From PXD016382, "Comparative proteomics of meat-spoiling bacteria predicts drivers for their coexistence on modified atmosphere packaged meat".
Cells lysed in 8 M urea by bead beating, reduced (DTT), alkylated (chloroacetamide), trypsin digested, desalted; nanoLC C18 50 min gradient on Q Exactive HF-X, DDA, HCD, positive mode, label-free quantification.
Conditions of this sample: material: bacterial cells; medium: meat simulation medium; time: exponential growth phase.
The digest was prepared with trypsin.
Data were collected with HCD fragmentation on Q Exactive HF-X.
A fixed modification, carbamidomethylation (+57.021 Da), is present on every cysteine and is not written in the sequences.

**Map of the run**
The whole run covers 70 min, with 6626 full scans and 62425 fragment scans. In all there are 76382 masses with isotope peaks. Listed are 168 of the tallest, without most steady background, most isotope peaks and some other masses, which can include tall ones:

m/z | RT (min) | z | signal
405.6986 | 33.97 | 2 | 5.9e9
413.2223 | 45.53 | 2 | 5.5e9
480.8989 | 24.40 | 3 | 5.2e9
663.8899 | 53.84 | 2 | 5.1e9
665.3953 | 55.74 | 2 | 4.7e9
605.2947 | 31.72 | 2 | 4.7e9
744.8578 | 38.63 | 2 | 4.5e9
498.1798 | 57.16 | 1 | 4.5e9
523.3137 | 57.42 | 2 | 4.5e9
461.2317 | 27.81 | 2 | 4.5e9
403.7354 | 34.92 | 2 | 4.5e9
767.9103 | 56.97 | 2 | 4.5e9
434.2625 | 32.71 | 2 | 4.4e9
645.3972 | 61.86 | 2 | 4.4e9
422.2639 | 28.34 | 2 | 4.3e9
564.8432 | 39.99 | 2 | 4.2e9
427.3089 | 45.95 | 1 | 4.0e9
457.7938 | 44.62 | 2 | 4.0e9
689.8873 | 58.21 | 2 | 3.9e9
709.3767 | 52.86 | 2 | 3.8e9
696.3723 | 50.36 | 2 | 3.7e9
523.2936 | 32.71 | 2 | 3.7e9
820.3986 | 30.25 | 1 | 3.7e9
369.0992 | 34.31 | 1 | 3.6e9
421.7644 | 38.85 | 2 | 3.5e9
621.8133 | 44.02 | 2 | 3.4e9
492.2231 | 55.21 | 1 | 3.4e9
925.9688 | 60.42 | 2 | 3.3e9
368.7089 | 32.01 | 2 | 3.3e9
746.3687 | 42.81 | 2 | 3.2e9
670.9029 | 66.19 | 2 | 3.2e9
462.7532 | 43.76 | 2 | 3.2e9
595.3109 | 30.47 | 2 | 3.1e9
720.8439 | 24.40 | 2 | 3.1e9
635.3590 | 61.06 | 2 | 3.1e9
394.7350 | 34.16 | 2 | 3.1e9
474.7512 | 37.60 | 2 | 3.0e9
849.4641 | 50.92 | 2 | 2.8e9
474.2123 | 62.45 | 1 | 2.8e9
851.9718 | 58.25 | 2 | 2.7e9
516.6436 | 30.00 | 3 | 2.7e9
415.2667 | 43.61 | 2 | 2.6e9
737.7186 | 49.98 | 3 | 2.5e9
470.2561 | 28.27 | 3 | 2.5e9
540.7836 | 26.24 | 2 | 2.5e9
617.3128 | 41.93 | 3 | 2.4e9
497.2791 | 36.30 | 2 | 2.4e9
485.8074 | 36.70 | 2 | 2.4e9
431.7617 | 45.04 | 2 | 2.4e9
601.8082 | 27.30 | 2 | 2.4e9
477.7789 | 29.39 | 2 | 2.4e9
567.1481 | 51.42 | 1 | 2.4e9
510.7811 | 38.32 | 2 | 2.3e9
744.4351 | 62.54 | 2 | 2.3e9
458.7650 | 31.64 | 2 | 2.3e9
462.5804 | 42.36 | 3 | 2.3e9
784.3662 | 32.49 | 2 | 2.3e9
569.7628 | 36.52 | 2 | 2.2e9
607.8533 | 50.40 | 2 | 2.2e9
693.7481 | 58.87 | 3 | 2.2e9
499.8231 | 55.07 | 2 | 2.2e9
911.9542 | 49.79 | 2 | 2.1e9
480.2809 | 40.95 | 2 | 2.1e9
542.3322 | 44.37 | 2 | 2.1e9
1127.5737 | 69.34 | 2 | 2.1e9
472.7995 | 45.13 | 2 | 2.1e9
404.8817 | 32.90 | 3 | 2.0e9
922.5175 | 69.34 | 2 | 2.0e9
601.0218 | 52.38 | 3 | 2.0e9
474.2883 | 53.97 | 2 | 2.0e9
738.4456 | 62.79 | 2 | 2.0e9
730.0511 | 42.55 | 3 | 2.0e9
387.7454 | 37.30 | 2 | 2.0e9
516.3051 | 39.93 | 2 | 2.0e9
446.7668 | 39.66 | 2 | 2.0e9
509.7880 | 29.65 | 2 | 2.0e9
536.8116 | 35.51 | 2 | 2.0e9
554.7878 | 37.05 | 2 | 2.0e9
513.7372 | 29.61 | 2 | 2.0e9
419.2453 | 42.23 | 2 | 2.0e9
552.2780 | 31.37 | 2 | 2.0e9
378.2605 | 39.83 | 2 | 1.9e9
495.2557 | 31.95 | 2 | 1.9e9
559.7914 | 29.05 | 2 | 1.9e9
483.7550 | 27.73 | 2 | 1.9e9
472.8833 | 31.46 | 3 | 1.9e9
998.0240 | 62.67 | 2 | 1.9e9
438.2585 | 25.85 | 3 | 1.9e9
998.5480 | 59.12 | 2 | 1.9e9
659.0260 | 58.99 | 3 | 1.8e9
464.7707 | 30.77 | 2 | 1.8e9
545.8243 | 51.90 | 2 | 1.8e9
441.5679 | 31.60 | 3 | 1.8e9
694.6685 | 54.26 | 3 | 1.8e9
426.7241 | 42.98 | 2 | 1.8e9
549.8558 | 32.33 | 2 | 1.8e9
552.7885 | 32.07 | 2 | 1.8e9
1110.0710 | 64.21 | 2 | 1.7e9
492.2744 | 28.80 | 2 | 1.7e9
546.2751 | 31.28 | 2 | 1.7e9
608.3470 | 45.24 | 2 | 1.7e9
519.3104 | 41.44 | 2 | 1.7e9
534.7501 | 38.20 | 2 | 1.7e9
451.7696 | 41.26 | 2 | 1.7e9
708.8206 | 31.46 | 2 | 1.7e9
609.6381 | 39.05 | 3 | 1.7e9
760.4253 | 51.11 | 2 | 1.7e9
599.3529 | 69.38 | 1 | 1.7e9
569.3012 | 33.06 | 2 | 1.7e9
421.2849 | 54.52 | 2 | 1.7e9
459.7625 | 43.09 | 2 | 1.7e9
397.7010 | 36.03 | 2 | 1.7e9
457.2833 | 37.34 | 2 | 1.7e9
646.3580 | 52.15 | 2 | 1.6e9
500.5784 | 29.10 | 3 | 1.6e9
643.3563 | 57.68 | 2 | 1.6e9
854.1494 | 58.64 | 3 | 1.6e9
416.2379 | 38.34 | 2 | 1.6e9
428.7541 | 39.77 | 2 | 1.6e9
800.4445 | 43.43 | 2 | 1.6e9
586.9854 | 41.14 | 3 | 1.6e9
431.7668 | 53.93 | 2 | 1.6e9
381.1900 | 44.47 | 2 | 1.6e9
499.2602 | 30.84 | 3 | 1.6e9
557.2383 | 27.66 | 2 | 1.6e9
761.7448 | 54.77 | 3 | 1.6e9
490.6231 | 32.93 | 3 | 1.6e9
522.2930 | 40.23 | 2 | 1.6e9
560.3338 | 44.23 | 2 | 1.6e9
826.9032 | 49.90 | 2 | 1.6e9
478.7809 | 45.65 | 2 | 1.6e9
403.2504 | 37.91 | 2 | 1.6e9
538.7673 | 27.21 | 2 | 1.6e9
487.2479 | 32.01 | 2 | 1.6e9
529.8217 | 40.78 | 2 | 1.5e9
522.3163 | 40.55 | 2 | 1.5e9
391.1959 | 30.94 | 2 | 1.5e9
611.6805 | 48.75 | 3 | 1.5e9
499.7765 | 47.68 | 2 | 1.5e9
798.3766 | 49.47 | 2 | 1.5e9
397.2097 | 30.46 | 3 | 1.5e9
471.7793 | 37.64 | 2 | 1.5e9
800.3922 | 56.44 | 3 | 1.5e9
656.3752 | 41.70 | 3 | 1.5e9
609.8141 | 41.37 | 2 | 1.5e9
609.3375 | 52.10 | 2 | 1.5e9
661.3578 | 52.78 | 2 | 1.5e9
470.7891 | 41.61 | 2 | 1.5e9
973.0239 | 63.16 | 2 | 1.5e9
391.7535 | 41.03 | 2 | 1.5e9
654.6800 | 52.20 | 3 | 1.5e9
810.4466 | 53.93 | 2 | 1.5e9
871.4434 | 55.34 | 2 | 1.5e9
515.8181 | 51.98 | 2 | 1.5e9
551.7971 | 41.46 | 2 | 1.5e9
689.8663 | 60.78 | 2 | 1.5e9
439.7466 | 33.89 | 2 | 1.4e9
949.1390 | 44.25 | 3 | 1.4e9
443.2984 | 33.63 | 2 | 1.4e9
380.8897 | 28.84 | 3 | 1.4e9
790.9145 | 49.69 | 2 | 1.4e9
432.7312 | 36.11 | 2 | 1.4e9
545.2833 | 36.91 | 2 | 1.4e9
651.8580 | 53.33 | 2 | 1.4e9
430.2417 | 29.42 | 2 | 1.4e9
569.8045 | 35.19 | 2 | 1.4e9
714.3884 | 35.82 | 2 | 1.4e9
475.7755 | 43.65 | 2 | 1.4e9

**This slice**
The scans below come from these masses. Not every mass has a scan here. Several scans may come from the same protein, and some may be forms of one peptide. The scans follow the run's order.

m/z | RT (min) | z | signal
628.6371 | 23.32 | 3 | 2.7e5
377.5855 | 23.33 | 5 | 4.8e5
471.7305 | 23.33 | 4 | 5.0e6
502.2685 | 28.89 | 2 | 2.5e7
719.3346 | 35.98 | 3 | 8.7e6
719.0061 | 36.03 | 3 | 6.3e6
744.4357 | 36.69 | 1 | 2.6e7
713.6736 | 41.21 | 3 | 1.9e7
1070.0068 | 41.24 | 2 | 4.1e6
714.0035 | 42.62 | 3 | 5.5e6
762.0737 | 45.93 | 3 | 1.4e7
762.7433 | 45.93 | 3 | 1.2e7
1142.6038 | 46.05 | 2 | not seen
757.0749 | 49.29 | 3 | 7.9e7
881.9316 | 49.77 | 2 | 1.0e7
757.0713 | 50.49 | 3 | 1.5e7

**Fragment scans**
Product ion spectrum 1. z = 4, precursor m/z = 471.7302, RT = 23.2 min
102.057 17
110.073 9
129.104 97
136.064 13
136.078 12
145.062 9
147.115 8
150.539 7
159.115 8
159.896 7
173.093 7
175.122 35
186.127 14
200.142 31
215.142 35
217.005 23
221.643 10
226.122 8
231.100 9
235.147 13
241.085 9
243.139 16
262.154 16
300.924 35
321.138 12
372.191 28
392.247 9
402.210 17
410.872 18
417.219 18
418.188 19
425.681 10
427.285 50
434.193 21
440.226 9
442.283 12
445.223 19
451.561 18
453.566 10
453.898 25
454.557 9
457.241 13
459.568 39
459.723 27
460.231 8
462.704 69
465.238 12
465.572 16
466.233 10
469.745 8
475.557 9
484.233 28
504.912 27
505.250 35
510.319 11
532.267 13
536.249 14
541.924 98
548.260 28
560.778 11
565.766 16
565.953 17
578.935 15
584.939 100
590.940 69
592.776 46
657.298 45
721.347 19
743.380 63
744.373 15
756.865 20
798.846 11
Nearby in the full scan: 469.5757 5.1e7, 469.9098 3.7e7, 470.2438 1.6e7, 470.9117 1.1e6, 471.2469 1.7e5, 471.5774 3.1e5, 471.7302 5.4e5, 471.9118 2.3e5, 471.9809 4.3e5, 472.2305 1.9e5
Best match: IEEAKEHEDRDEIDR, 99%
From: ATP synthase epsilon chain (atpC, A0AAW9JPK5)
Interpreted peaks: 175.122: y1; 402.210: y6^2; 459.723: y7^2; 592.776: y9^2; 657.298: y10^2; 721.347: y11^2; 756.865: y12^2; 504.912: y12^3; 590.940: y14^3; 243.139: b2; 215.142: a2; 102.057: Imm-E; 110.073: Imm-H; 505.250: y12^3 isotope

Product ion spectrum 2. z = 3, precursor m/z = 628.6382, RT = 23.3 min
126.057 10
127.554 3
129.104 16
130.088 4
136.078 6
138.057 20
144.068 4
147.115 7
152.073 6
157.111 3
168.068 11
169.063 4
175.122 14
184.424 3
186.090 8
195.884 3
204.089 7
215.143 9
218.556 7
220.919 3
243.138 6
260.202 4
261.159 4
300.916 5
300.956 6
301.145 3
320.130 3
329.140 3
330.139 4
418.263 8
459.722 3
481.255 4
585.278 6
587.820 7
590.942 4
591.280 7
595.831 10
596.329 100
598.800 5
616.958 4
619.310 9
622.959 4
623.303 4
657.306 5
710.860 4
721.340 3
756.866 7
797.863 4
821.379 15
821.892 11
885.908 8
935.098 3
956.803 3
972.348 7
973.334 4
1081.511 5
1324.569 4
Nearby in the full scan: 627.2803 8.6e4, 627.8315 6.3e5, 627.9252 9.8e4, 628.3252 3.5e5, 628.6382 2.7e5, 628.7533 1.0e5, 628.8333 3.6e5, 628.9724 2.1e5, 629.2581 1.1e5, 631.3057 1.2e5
Same neutral mass as scan 1, at another charge and at about the same time. Shared peaks include scan 1's b2, y1, y7^2, y10^2, y11^2, y12^2 and y14^3.
Best match: IEEAKEHEDRDEIDR, 99%
From: ATP synthase epsilon chain (atpC, A0AAW9JPK5)
Interpreted peaks: 175.122: y1; 459.722: y7^2; 657.306: y10^2; 721.340: y11^2; 756.866: y12^2; 821.379: y13^2; 885.908: y14^2; 590.942: y14^3; 243.138: b2; 1081.511: b9; 619.310: b10^2; 797.863: b13^2; 157.111: y1-H2O; 215.143: a2; 622.959: precursor-NH3^3; 591.280: y14^3 isotope

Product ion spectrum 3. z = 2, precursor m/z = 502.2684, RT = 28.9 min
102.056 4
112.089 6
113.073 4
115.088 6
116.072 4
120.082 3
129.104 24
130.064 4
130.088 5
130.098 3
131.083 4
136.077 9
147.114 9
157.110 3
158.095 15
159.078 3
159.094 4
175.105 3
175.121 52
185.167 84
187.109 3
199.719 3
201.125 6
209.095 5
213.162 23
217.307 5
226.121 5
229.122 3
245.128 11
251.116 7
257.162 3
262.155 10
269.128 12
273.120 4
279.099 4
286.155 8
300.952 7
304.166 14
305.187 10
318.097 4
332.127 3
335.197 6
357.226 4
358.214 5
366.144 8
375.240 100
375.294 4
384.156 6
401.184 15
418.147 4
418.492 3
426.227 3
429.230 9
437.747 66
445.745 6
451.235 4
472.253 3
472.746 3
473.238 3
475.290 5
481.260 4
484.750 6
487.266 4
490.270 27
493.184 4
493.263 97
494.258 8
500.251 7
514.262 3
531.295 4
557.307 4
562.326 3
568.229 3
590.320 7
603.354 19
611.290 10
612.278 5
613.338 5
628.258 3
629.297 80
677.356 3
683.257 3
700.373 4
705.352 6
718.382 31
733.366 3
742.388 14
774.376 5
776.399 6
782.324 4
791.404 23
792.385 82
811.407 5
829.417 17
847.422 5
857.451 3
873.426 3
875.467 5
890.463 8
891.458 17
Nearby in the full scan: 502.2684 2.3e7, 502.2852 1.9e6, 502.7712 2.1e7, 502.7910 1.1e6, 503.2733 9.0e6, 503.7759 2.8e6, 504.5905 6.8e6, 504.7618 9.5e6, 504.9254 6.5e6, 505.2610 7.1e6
Best match: ERDIDLSR, 99%
From: ATP synthase epsilon chain (atpC, A0AAW9JPK5)
Interpreted peaks: 175.121: y1; 262.155: y2; 375.240: y3; 490.270: y4; 603.354: y5; 718.382: y6; 437.747: y7^2; 286.155: b2; 401.184: b3; 629.297: b5; 742.388: b6; 829.417: b7; 157.110: y1-H2O; 158.095: y1-NH3; 245.128: y2-NH3; 357.226: y3-H2O; 358.214: y3-NH3; 473.238: y4-NH3; 700.373: y6-H2O; 429.230: y7-NH3^2; 269.128: b2-NH3; 384.156: b3-NH3; 611.290: b5-H2O; 811.407: b7-H2O; 102.056: a1; 493.263: precursor-H2O^2; 201.125: internal LS; 229.122: internal DI; 500.251: internal RDID; 112.089: Imm-R-NH3
Likely also present: IVSDDVAGTK [z=2] - 147.114: y1; 213.162: b2; 305.187: y3; 590.320: y6; 705.352: y7; 792.385: y8; 891.458: y9

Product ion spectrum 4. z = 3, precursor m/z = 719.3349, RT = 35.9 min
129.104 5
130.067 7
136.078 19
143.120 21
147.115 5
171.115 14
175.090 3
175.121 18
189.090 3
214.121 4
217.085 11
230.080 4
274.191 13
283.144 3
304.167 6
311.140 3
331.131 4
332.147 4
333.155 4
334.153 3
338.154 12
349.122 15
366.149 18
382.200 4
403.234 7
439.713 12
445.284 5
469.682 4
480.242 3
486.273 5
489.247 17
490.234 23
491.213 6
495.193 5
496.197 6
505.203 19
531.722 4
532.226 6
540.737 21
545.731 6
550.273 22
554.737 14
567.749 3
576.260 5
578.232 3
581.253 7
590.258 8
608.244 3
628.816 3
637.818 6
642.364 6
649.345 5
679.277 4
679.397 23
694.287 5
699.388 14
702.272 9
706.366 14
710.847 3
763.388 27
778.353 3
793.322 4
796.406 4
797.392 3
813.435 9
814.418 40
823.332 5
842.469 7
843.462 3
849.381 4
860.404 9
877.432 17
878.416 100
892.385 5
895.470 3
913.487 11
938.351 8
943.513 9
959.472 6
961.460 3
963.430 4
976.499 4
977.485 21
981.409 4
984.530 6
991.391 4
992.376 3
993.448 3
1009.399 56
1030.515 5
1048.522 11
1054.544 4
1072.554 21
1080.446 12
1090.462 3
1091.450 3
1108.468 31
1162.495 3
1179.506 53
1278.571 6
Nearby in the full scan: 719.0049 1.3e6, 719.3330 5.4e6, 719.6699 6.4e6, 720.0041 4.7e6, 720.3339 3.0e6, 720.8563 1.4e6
Best match: TDNPEHEDAVAVN[+0.9840]GGVM[+15.9949]EVR, 99%
From: ATP synthase epsilon chain (atpC, A0AAW9JPK5)
Interpreted peaks: 175.121: y1; 274.191: y2; 403.234: y3; 550.273: y4; 649.345: y5; 706.366: y6; 763.388: y7; 382.200: y7^2; 878.416: y8; 439.713: y8^2; 977.485: y9; 489.247: y9^2; 1048.522: y10; 217.085: b2; 331.131: b3; 694.287: b6; 823.332: b7; 469.682: b8^2; 1009.399: b9; 505.203: b9^2; 1108.468: b10; 554.737: b10^2; 1179.506: b11; 590.258: b11^2; 1278.571: b12; 486.273: y4-CH4SO; 642.364: y6-CH4SO; 699.388: y7-CH4SO; 814.418: y8-CH4SO; 860.404: y8-H2O; 913.487: y9-CH4SO; 959.472: y9-H2O; 480.242: y9-H2O^2; 984.530: y10-CH4SO; 1030.515: y10-H2O; 961.460: y18-H2O^2; 991.391: b9-H2O; 992.376: b9-NH3; 496.197: b9-H2O^2; 1090.462: b10-H2O; 1091.450: b10-NH3; 545.731: b10-H2O^2; 581.253: b11-H2O^2; 189.090: a2; 981.409: a9; 143.120: internal AV-CO; 171.115: internal AV; 214.121: internal GGV; 230.080: internal DN; 608.244: internal PEHED; 679.277: internal PEHEDA

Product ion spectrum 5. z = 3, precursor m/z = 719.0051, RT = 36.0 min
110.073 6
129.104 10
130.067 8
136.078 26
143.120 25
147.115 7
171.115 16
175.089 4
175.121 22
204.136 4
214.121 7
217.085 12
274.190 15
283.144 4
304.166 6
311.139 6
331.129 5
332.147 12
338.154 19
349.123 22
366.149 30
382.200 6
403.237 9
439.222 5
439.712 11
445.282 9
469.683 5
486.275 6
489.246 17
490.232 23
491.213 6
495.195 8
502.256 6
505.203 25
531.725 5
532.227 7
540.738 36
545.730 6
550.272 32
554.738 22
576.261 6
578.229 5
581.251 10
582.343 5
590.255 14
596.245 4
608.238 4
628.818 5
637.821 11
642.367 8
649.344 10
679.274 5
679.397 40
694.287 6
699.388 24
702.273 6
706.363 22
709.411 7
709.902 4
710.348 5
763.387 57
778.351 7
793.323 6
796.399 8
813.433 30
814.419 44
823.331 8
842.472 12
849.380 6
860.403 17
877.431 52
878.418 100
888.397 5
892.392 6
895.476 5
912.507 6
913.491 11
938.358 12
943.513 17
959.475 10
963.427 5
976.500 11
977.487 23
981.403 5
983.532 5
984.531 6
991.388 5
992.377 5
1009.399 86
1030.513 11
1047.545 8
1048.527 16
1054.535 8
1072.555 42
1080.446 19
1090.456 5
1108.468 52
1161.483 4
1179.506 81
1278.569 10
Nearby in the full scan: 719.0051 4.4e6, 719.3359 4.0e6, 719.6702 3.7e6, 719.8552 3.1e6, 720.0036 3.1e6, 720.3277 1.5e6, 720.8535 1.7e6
Against scan 4, this peptide measures about 0.99 Da lighter. Recurring here: that scan's y1, y2, y3, y4, y5, y6, y7 and y7^2. Shifted by that mass, divided by the ion's charge: scan 4's y8 to 877.431, y8^2 to 439.222, y9 to 976.500, y10 to 1047.545.
Best match: TDNPEHEDAVAVNGGVM[+15.9949]EVR, 99%
From: ATP synthase epsilon chain (atpC, A0AAW9JPK5)
Interpreted peaks: 175.121: y1; 274.190: y2; 403.237: y3; 550.272: y4; 649.344: y5; 706.363: y6; 763.387: y7; 382.200: y7^2; 877.431: y8; 439.222: y8^2; 976.500: y9; 1047.545: y10; 217.085: b2; 331.129: b3; 694.287: b6; 823.331: b7; 938.358: b8; 469.683: b8^2; 1009.399: b9; 505.203: b9^2; 1108.468: b10; 554.738: b10^2; 1179.506: b11; 590.255: b11^2; 1278.569: b12; 486.275: y4-CH4SO; 642.367: y6-CH4SO; 699.388: y7-CH4SO; 813.433: y8-CH4SO; 860.403: y8-NH3; 912.507: y9-CH4SO; 959.475: y9-NH3; 1030.513: y10-NH3; 991.388: b9-H2O; 992.377: b9-NH3; 1090.456: b10-H2O; 545.730: b10-H2O^2; 581.251: b11-H2O^2; 981.403: a9; 143.120: internal AV-CO; 171.115: internal AV; 214.121: internal VN; 608.238: internal PEHED; 679.274: internal PEHEDA; 110.073: Imm-H

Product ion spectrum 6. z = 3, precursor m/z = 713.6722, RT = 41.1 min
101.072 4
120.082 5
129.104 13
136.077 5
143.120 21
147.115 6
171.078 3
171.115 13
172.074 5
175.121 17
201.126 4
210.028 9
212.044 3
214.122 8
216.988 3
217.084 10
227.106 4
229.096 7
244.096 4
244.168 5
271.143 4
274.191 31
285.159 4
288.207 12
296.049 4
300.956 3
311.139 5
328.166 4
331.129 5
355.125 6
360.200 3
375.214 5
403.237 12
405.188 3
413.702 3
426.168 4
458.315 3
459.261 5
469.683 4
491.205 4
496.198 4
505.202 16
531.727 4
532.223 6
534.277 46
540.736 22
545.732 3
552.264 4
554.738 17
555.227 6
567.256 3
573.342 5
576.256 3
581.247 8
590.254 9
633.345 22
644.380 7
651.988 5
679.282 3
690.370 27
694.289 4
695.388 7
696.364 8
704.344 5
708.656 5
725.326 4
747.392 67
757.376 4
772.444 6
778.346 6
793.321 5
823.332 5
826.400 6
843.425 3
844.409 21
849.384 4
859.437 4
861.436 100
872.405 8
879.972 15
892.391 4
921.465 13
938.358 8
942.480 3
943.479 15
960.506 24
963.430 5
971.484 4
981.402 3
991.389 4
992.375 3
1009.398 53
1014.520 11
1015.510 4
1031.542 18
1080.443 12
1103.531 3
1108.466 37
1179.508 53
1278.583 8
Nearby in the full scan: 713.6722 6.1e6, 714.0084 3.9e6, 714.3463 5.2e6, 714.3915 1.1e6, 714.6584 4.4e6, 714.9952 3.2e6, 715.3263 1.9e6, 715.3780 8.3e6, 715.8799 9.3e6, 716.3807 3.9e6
Compared with scan 5, the neutral mass is about 16.00 Da lighter. The peaks in common include that scan's b10, b10^2, b11, b11^2, b12, y1, y2 and y3. Shifted by that mass: scan 5's y4 to 534.277, y5 to 633.345, y6 to 690.370, y7 to 747.392, y8 to 861.436.
Best match: TDNPEHEDAVAVNGGVMEVR, 99%
From: ATP synthase epsilon chain (atpC, A0AAW9JPK5)
Interpreted peaks: 175.121: y1; 274.191: y2; 403.237: y3; 534.277: y4; 633.345: y5; 690.370: y6; 747.392: y7; 861.436: y8; 960.506: y9; 1031.542: y10; 217.084: b2; 331.129: b3; 694.289: b6; 823.332: b7; 938.358: b8; 469.683: b8^2; 1009.398: b9; 505.202: b9^2; 1108.466: b10; 554.738: b10^2; 1179.508: b11; 590.254: b11^2; 1278.583: b12; 725.326: b14^2; 843.425: y8-H2O; 844.409: y8-NH3; 943.479: y9-NH3; 1014.520: y10-NH3; 991.389: b9-H2O; 992.375: b9-NH3; 496.198: b9-H2O^2; 545.732: b10-H2O^2; 581.247: b11-H2O^2; 981.402: a9; 143.120: internal AV-CO; 171.115: internal AV; 172.074: internal NG; 214.122: internal VN; 227.106: internal PE; 229.096: internal NGG; 271.143: internal VNG; 285.159: internal AVN; 328.166: internal VNGG

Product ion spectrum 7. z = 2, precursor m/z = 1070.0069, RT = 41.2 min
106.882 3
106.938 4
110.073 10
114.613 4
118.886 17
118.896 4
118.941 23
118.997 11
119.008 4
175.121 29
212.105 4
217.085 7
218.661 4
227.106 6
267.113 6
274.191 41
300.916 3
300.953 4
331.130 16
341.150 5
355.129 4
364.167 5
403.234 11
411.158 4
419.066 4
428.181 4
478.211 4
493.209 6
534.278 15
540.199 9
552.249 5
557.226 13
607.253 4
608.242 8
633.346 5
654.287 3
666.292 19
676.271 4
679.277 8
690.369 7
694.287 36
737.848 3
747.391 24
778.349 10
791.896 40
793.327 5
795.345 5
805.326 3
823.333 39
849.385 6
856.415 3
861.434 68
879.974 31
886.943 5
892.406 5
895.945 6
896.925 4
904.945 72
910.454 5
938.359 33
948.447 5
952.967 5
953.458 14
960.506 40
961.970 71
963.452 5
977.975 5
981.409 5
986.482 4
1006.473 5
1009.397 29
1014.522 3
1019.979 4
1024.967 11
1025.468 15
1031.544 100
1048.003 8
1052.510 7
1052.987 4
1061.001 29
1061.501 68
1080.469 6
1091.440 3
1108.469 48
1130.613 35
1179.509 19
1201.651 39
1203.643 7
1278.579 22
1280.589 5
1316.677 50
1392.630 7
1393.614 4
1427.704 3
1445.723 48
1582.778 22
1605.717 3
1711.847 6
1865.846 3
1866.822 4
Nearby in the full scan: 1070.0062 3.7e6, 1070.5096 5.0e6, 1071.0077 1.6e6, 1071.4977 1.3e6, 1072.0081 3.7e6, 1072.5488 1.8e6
The same neutral mass as scan 6, in a different charge state and at about the same time. Recurring here: that scan's y3, y4, y5, y6, y7, y8, y9 and y10.
Best match: TDNPEHEDAVAVNGGVMEVR, 99%
From: ATP synthase epsilon chain (atpC, A0AAW9JPK5)
Interpreted peaks: 175.121: y1; 274.191: y2; 403.234: y3; 534.278: y4; 633.346: y5; 690.369: y6; 747.391: y7; 861.434: y8; 960.506: y9; 1031.544: y10; 1130.613: y11; 1201.651: y12; 1316.677: y13; 1445.723: y14; 1582.778: y15; 791.896: y15^2; 856.415: y16^2; 904.945: y17^2; 961.970: y18^2; 217.085: b2; 331.130: b3; 428.181: b4; 557.226: b5; 694.287: b6; 823.333: b7; 938.359: b8; 1009.397: b9; 1108.469: b10; 1179.509: b11; 1278.579: b12; 1392.630: b13; 1014.522: y10-NH3; 1427.704: y14-H2O; 895.945: y17-H2O^2; 952.967: y18-H2O^2; 953.458: y18-NH3^2; 411.158: b4-NH3; 540.199: b5-NH3; 676.271: b6-H2O; 805.326: b7-H2O; 1091.440: b10-NH3; 666.292: a6; 981.409: a9; 1080.469: a10; 1061.001: precursor-H2O^2; 1061.501: precursor-NH3^2; 212.105: internal NP; 227.106: internal PE; 267.113: internal EH; 341.150: internal NPE; 364.167: internal PEH; 478.211: internal NPEH; 493.209: internal PEHE; 608.242: internal PEHED; 679.277: internal PEHEDA; 110.073: Imm-H

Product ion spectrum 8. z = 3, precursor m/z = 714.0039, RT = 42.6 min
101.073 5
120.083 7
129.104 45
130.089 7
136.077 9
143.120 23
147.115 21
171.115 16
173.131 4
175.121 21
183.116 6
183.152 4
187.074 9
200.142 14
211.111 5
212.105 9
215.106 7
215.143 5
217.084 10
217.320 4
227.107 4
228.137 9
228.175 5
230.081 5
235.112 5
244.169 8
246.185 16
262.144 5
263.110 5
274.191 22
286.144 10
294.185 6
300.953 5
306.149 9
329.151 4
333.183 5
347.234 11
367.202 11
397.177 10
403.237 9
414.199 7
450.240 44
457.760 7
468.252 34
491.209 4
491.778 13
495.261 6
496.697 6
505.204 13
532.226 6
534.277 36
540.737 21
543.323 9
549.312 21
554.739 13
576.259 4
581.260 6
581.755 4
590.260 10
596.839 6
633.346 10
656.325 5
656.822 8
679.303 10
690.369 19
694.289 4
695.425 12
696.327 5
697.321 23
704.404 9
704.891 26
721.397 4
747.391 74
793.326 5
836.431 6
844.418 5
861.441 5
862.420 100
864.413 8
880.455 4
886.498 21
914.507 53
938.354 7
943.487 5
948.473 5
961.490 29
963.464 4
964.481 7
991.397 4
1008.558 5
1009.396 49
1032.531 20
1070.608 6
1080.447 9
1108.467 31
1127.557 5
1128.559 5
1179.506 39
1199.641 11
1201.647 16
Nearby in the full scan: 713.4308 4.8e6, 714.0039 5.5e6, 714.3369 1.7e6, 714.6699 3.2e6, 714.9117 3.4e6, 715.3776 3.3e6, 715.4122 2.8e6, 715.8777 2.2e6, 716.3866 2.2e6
Compared with scan 7, the neutral mass is about 0.99 Da heavier. The peaks in common include scan 7's b11, y1, y2, y3, y4, y5, y6 and y7. Moved by the same mass: scan 7's y8 to 862.420, y9 to 961.490, y10 to 1032.531.
Best match: TDNPEHEDAVAVN[+0.9840]GGVMEVR, 99%
From: ATP synthase epsilon chain (atpC, A0AAW9JPK5)
Interpreted peaks: 175.121: y1; 274.191: y2; 403.237: y3; 534.277: y4; 633.346: y5; 690.369: y6; 747.391: y7; 862.420: y8; 961.490: y9; 1032.531: y10; 217.084: b2; 694.289: b6; 938.354: b8; 1009.396: b9; 505.204: b9^2; 1108.467: b10; 554.739: b10^2; 1179.506: b11; 590.260: b11^2; 943.487: y9-H2O; 991.397: b9-H2O; 230.081: internal N[+0.9840]GG; 286.144: internal DAV; 329.151: internal VN[+0.9840]GG

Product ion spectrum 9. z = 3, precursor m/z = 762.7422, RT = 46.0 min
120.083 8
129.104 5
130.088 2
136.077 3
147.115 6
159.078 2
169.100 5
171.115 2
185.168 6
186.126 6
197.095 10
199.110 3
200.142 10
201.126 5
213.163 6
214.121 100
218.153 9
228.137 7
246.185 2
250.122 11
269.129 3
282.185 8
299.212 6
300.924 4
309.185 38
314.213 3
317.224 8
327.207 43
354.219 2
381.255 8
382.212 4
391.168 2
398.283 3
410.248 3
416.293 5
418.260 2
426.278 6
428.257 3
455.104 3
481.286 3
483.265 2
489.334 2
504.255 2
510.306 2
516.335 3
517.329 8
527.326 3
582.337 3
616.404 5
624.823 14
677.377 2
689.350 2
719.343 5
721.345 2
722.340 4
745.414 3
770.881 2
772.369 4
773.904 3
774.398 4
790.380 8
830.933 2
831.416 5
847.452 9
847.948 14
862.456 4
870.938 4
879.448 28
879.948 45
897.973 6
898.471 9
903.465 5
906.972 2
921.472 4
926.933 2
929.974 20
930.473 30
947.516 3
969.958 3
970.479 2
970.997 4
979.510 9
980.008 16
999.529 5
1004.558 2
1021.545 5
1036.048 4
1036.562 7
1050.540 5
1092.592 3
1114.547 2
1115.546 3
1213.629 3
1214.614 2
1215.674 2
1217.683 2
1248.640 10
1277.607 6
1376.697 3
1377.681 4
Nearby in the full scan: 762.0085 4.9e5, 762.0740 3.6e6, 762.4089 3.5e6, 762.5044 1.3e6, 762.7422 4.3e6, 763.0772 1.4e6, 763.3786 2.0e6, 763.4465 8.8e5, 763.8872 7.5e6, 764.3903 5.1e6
Best match: VNIVTPNGLVYDHNANM[+15.9949]VVAK picked at isotope +2, 95%
From: ATP synthase epsilon chain (atpC, A0AAW9JPK5)
Interpreted peaks: 147.115: y1; 218.153: y2; 317.224: y3; 416.293: y4; 677.377: y6; 862.456: y8; 1114.547: y10; 1277.607: y11; 773.904: y14^2; 879.448: y16^2; 929.974: y17^2; 979.510: y18^2; 1036.048: y19^2; 214.121: b2; 327.207: b3; 426.278: b4; 527.326: b5; 129.104: y1-H2O; 130.088: y1-NH3; 200.142: y2-H2O; 201.126: y2-NH3; 398.283: y4-H2O; 847.452: y16-CH4SO^2; 870.938: y16-NH3^2; 897.973: y17-CH4SO^2; 970.997: y18-NH3^2; 197.095: b2-NH3; 186.126: a2; 299.212: a3; 269.129: internal PNG; 314.213: internal IVT; 382.212: internal PNGL; 428.257: internal NIVT; 481.286: internal PNGLV; 136.077: Imm-Y; 847.948: y16-CH4SO^2 isotope; 879.948: y16^2 isotope; 898.471: y17-CH4SO^2 isotope; 930.473: y17^2 isotope; 980.008: y18^2 isotope; 1115.546: y10 isotope

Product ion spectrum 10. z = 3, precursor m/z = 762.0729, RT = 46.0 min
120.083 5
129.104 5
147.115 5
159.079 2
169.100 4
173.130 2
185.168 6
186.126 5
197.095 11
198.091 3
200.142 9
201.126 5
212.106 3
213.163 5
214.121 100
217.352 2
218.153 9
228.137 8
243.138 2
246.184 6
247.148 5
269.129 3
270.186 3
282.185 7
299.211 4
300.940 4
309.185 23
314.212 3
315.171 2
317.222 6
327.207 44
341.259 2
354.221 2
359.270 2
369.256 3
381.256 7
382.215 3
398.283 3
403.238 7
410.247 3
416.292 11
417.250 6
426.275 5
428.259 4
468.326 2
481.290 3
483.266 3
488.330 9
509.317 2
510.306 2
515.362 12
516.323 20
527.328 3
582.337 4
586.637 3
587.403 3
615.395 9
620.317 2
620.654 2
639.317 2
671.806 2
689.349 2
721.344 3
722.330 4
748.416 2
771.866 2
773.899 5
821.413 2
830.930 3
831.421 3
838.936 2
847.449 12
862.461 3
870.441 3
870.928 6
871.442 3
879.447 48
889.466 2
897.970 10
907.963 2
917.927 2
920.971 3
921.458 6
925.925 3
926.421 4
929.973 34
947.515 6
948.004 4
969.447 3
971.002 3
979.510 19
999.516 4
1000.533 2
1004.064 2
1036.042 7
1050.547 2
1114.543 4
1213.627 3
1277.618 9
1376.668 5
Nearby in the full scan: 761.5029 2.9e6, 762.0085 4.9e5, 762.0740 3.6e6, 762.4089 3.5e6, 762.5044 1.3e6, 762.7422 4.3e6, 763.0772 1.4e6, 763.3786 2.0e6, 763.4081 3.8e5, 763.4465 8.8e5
Best match: VNIVTPNGLVYDHNANM[+15.9949]VVAK, 99%
From: ATP synthase epsilon chain (atpC, A0AAW9JPK5)
Interpreted peaks: 147.115: y1; 218.153: y2; 317.222: y3; 416.292: y4; 748.416: y7; 862.461: y8; 999.516: y9; 1114.543: y10; 1277.618: y11; 639.317: y11^2; 1376.668: y12; 773.899: y14^2; 830.930: y15^2; 879.447: y16^2; 929.973: y17^2; 979.510: y18^2; 1036.042: y19^2; 214.121: b2; 327.207: b3; 426.275: b4; 527.328: b5; 129.104: y1-H2O; 200.142: y2-H2O; 201.126: y2-NH3; 398.283: y4-H2O; 1050.547: y10-CH4SO; 847.449: y16-CH4SO^2; 870.441: y16-H2O^2; 870.928: y16-NH3^2; 897.970: y17-CH4SO^2; 920.971: y17-H2O^2; 921.458: y17-NH3^2; 971.002: y18-NH3^2; 197.095: b2-NH3; 509.317: b5-H2O; 510.306: b5-NH3; 186.126: a2; 299.211: a3; 185.168: internal IV-CO; 212.106: internal PN; 213.163: internal IV; 228.137: internal NI; 269.129: internal PNG; 270.186: internal GLV; 314.212: internal IVT; 382.215: internal PNGL; 428.259: internal NIVT

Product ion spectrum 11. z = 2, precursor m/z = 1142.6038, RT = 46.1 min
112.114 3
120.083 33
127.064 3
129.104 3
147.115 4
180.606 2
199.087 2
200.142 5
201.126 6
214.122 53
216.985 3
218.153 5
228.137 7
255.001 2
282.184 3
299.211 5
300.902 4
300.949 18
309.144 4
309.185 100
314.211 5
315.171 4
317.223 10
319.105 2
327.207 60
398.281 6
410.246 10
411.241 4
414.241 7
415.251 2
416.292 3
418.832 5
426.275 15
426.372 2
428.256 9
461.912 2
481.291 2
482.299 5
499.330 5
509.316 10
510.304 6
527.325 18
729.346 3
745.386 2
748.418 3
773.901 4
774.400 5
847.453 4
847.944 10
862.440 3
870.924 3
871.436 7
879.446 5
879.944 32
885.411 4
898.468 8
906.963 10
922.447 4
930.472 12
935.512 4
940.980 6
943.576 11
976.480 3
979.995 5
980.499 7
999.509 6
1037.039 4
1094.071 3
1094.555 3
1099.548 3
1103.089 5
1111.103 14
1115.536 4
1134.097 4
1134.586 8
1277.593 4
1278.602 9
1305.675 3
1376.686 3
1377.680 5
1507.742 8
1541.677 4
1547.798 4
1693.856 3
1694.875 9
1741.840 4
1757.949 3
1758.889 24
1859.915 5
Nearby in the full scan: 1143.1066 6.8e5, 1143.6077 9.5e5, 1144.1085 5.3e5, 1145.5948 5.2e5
Same neutral mass as scan 10, at another charge and at about the same time. Recurring here: that scan's y3, y4, y7, y9, y11, y12, y14^2 and y16^2.
Best match: VNIVTPNGLVYDHNANM[+15.9949]VVAK, 99%
From: ATP synthase epsilon chain (atpC, A0AAW9JPK5)
Interpreted peaks: 147.115: y1; 218.153: y2; 317.223: y3; 416.292: y4; 748.418: y7; 999.509: y9; 1277.593: y11; 1376.686: y12; 745.386: y13^2; 773.901: y14^2; 879.446: y16^2; 214.122: b2; 327.207: b3; 426.275: b4; 527.325: b5; 129.104: y1-H2O; 200.142: y2-H2O; 201.126: y2-NH3; 398.281: y4-H2O; 935.512: y9-CH4SO; 847.453: y16-CH4SO^2; 870.924: y16-NH3^2; 509.316: b5-H2O; 510.304: b5-NH3; 299.211: a3; 499.330: a5; 1134.097: precursor-NH3^2; 314.211: internal IVT; 428.256: internal NIVT; 774.400: y14^2 isotope; 1377.680: y12 isotope

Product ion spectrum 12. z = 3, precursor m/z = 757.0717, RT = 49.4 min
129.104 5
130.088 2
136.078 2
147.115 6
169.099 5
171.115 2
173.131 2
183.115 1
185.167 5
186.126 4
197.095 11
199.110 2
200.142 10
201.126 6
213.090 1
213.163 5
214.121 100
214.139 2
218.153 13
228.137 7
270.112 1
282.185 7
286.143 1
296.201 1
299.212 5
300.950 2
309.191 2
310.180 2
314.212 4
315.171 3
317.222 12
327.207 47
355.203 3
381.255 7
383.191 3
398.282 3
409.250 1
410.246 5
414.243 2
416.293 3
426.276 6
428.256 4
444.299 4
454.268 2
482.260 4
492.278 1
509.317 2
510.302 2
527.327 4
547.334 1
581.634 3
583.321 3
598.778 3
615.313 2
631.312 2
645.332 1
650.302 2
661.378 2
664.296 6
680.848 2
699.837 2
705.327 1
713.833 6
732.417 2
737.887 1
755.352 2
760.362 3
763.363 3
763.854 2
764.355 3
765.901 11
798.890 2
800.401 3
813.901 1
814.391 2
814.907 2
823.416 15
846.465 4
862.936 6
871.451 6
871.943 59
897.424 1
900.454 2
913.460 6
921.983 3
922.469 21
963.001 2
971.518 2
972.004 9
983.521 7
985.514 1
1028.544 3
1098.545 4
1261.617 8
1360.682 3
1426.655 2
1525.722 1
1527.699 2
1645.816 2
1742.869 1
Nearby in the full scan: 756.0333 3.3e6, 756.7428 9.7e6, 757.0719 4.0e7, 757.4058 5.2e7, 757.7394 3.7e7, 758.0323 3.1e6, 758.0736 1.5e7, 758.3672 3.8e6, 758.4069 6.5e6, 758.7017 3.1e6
Compared with scan 11, the neutral mass is about 15.00 Da lighter. Shared peaks include that scan's b2, b3, b4, b5, y1, y2, y3 and y4. Shifted by that mass, divided by the ion's charge: that scan's y16^2 to 871.943.
Best match: VNIVTPN[+0.9840]GLVYDHNANMVVAK, 98%
From: ATP synthase epsilon chain (atpC, A0AAW9JPK5)
Interpreted peaks: 147.115: y1; 218.153: y2; 317.222: y3; 416.293: y4; 547.334: y5; 661.378: y6; 732.417: y7; 846.465: y8; 983.521: y9; 1098.545: y10; 1261.617: y11; 631.312: y11^2; 1360.682: y12; 680.848: y12^2; 765.901: y14^2; 1645.816: y15; 823.416: y15^2; 1742.869: y16; 871.943: y16^2; 922.469: y17^2; 972.004: y18^2; 1028.544: y19^2; 214.121: b2; 327.207: b3; 426.276: b4; 527.327: b5; 129.104: y1-H2O; 130.088: y1-NH3; 200.142: y2-H2O; 201.126: y2-NH3; 398.282: y4-H2O; 814.907: y15-NH3^2; 862.936: y16-H2O^2; 913.460: y17-H2O^2; 963.001: y18-H2O^2; 197.095: b2-NH3; 310.180: b3-NH3; 409.250: b4-NH3; 509.317: b5-H2O; 510.302: b5-NH3; 186.126: a2; 299.212: a3; 171.115: internal GL; 185.167: internal IV-CO; 199.110: internal TP; 213.090: internal PN[+0.9840]; 213.163: internal IV; 228.137: internal NI; 270.112: internal PN[+0.9840]G; 286.143: internal N[+0.9840]GL; 296.201: internal IVT-H2O; 314.212: internal IVT; 428.256: internal NIVT; 645.332: internal PN[+0.9840]GLVY; 136.078: Imm-Y

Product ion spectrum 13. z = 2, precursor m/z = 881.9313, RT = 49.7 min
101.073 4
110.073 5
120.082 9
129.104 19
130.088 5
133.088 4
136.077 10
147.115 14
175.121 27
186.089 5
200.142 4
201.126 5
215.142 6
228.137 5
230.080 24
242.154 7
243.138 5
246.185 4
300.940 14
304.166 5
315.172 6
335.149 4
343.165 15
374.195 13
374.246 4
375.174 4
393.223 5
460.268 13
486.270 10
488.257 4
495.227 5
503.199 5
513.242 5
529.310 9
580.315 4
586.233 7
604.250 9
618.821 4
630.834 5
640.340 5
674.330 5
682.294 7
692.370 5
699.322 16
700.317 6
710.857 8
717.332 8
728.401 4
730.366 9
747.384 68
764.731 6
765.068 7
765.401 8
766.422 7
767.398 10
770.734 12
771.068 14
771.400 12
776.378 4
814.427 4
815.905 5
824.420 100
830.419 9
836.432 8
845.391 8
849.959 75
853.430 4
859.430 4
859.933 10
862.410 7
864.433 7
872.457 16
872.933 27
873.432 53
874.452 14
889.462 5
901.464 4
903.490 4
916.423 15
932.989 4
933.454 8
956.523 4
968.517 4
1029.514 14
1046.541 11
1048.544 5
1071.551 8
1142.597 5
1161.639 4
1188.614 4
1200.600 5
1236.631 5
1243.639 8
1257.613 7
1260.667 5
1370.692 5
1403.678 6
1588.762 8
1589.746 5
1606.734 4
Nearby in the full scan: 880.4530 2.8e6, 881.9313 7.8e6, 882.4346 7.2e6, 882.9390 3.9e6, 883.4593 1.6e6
Best match: DNICTIIADSAERER, 99%
From: ATP synthase epsilon chain (atpC, A0AAW9JPK5)
Interpreted peaks: 175.121: y1; 304.166: y2; 460.268: y3; 747.384: y6; 862.410: y7; 933.454: y8; 1046.541: y9; 580.315: y10^2; 1260.667: y11; 630.834: y11^2; 710.857: y12^2; 767.398: y13^2; 824.420: y14^2; 230.080: b2; 343.165: b3; 503.199: b4; 604.250: b5; 717.332: b6; 830.419: b7; 901.464: b8; 1588.762: b14; 845.391: y7-NH3; 916.423: y8-NH3; 1029.514: y9-NH3; 1142.597: y10-NH3; 1243.639: y11-NH3; 1403.678: y12-NH3; 815.905: y14-NH3^2; 586.233: b5-H2O; 699.322: b6-H2O; 315.172: a3; 872.933: precursor-H2O^2; 200.142: internal NI-CO; 215.142: internal TI; 228.137: internal NI; 375.174: internal ICT; 488.257: internal ICTI; 873.432: precursor-H2O^2 isotope

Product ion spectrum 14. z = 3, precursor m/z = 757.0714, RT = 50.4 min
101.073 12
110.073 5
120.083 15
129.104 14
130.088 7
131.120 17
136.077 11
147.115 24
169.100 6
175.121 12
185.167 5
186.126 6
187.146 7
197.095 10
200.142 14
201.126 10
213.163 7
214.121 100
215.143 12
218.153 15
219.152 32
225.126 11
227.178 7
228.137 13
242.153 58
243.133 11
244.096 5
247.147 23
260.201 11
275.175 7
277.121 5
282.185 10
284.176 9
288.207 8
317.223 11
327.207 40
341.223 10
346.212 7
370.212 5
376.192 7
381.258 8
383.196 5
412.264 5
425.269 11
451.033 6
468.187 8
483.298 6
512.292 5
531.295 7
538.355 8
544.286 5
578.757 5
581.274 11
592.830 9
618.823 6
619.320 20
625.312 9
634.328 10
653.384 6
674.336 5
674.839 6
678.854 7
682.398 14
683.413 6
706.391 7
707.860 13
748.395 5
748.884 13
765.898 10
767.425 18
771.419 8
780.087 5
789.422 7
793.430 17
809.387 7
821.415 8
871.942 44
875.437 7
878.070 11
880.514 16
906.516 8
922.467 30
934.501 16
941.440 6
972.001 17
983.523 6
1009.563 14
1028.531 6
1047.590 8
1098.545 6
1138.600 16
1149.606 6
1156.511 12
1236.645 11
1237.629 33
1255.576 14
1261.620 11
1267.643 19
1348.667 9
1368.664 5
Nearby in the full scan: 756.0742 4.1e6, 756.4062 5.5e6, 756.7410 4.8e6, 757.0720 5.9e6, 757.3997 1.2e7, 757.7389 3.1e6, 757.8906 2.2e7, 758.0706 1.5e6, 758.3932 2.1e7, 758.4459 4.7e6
The same precursor as scan 12. The peaks in common include scan 12's y3, y9, y10, y11, y14^2, y16^2, y17^2 and y18^2.
Best match: VNIVTPN[+0.9840]GLVYDHNANMVVAK, 95%
From: ATP synthase epsilon chain (atpC, A0AAW9JPK5)
Interpreted peaks: 147.115: y1; 218.153: y2; 317.223: y3; 983.523: y9; 1098.545: y10; 1261.620: y11; 765.898: y14^2; 871.942: y16^2; 922.467: y17^2; 972.001: y18^2; 214.121: b2; 327.207: b3; 129.104: y1-H2O; 130.088: y1-NH3; 200.142: y2-H2O; 201.126: y2-NH3; 197.095: b2-NH3; 186.126: a2; 383.196: internal PN[+0.9840]GL; 110.073: Imm-H; 136.077: Imm-Y

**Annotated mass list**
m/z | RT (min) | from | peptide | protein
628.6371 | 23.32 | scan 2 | IEEAKEHEDRDEIDR | atpC
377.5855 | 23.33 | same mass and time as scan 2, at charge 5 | IEEAKEHEDRDEIDR | atpC
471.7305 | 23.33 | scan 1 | IEEAKEHEDRDEIDR | atpC
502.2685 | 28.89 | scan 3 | ERDIDLSR | atpC
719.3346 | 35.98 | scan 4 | TDNPEHEDAVAVN[+0.9840]GGVM[+15.9949]EVR | atpC
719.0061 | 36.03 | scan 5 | TDNPEHEDAVAVNGGVM[+15.9949]EVR | atpC
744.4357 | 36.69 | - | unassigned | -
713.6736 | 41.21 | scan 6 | TDNPEHEDAVAVNGGVMEVR | atpC
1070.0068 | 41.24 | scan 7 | TDNPEHEDAVAVNGGVMEVR | atpC
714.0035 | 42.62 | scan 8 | TDNPEHEDAVAVN[+0.9840]GGVMEVR | atpC
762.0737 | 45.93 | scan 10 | VNIVTPNGLVYDHNANM[+15.9949]VVAK | atpC
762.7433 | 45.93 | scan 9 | VNIVTPNGLVYDHNANM[+15.9949]VVAK picked at isotope +2 | atpC
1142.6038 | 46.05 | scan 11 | VNIVTPNGLVYDHNANM[+15.9949]VVAK | atpC
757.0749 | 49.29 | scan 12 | VNIVTPN[+0.9840]GLVYDHNANMVVAK | atpC
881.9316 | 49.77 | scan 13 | DNICTIIADSAERER | atpC
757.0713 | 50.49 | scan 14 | VNIVTPN[+0.9840]GLVYDHNANMVVAK | atpC

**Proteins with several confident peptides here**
- Scans 1, 2, 3, 4, 5, 6, 7, 8, 9, 10, 11, 12, 13 and 14: 5 peptides of ATP synthase epsilon chain (atpC, A0AAW9JPK5). These scans cover residues 6-26, 55-95 and 107-121 of its 140 residues.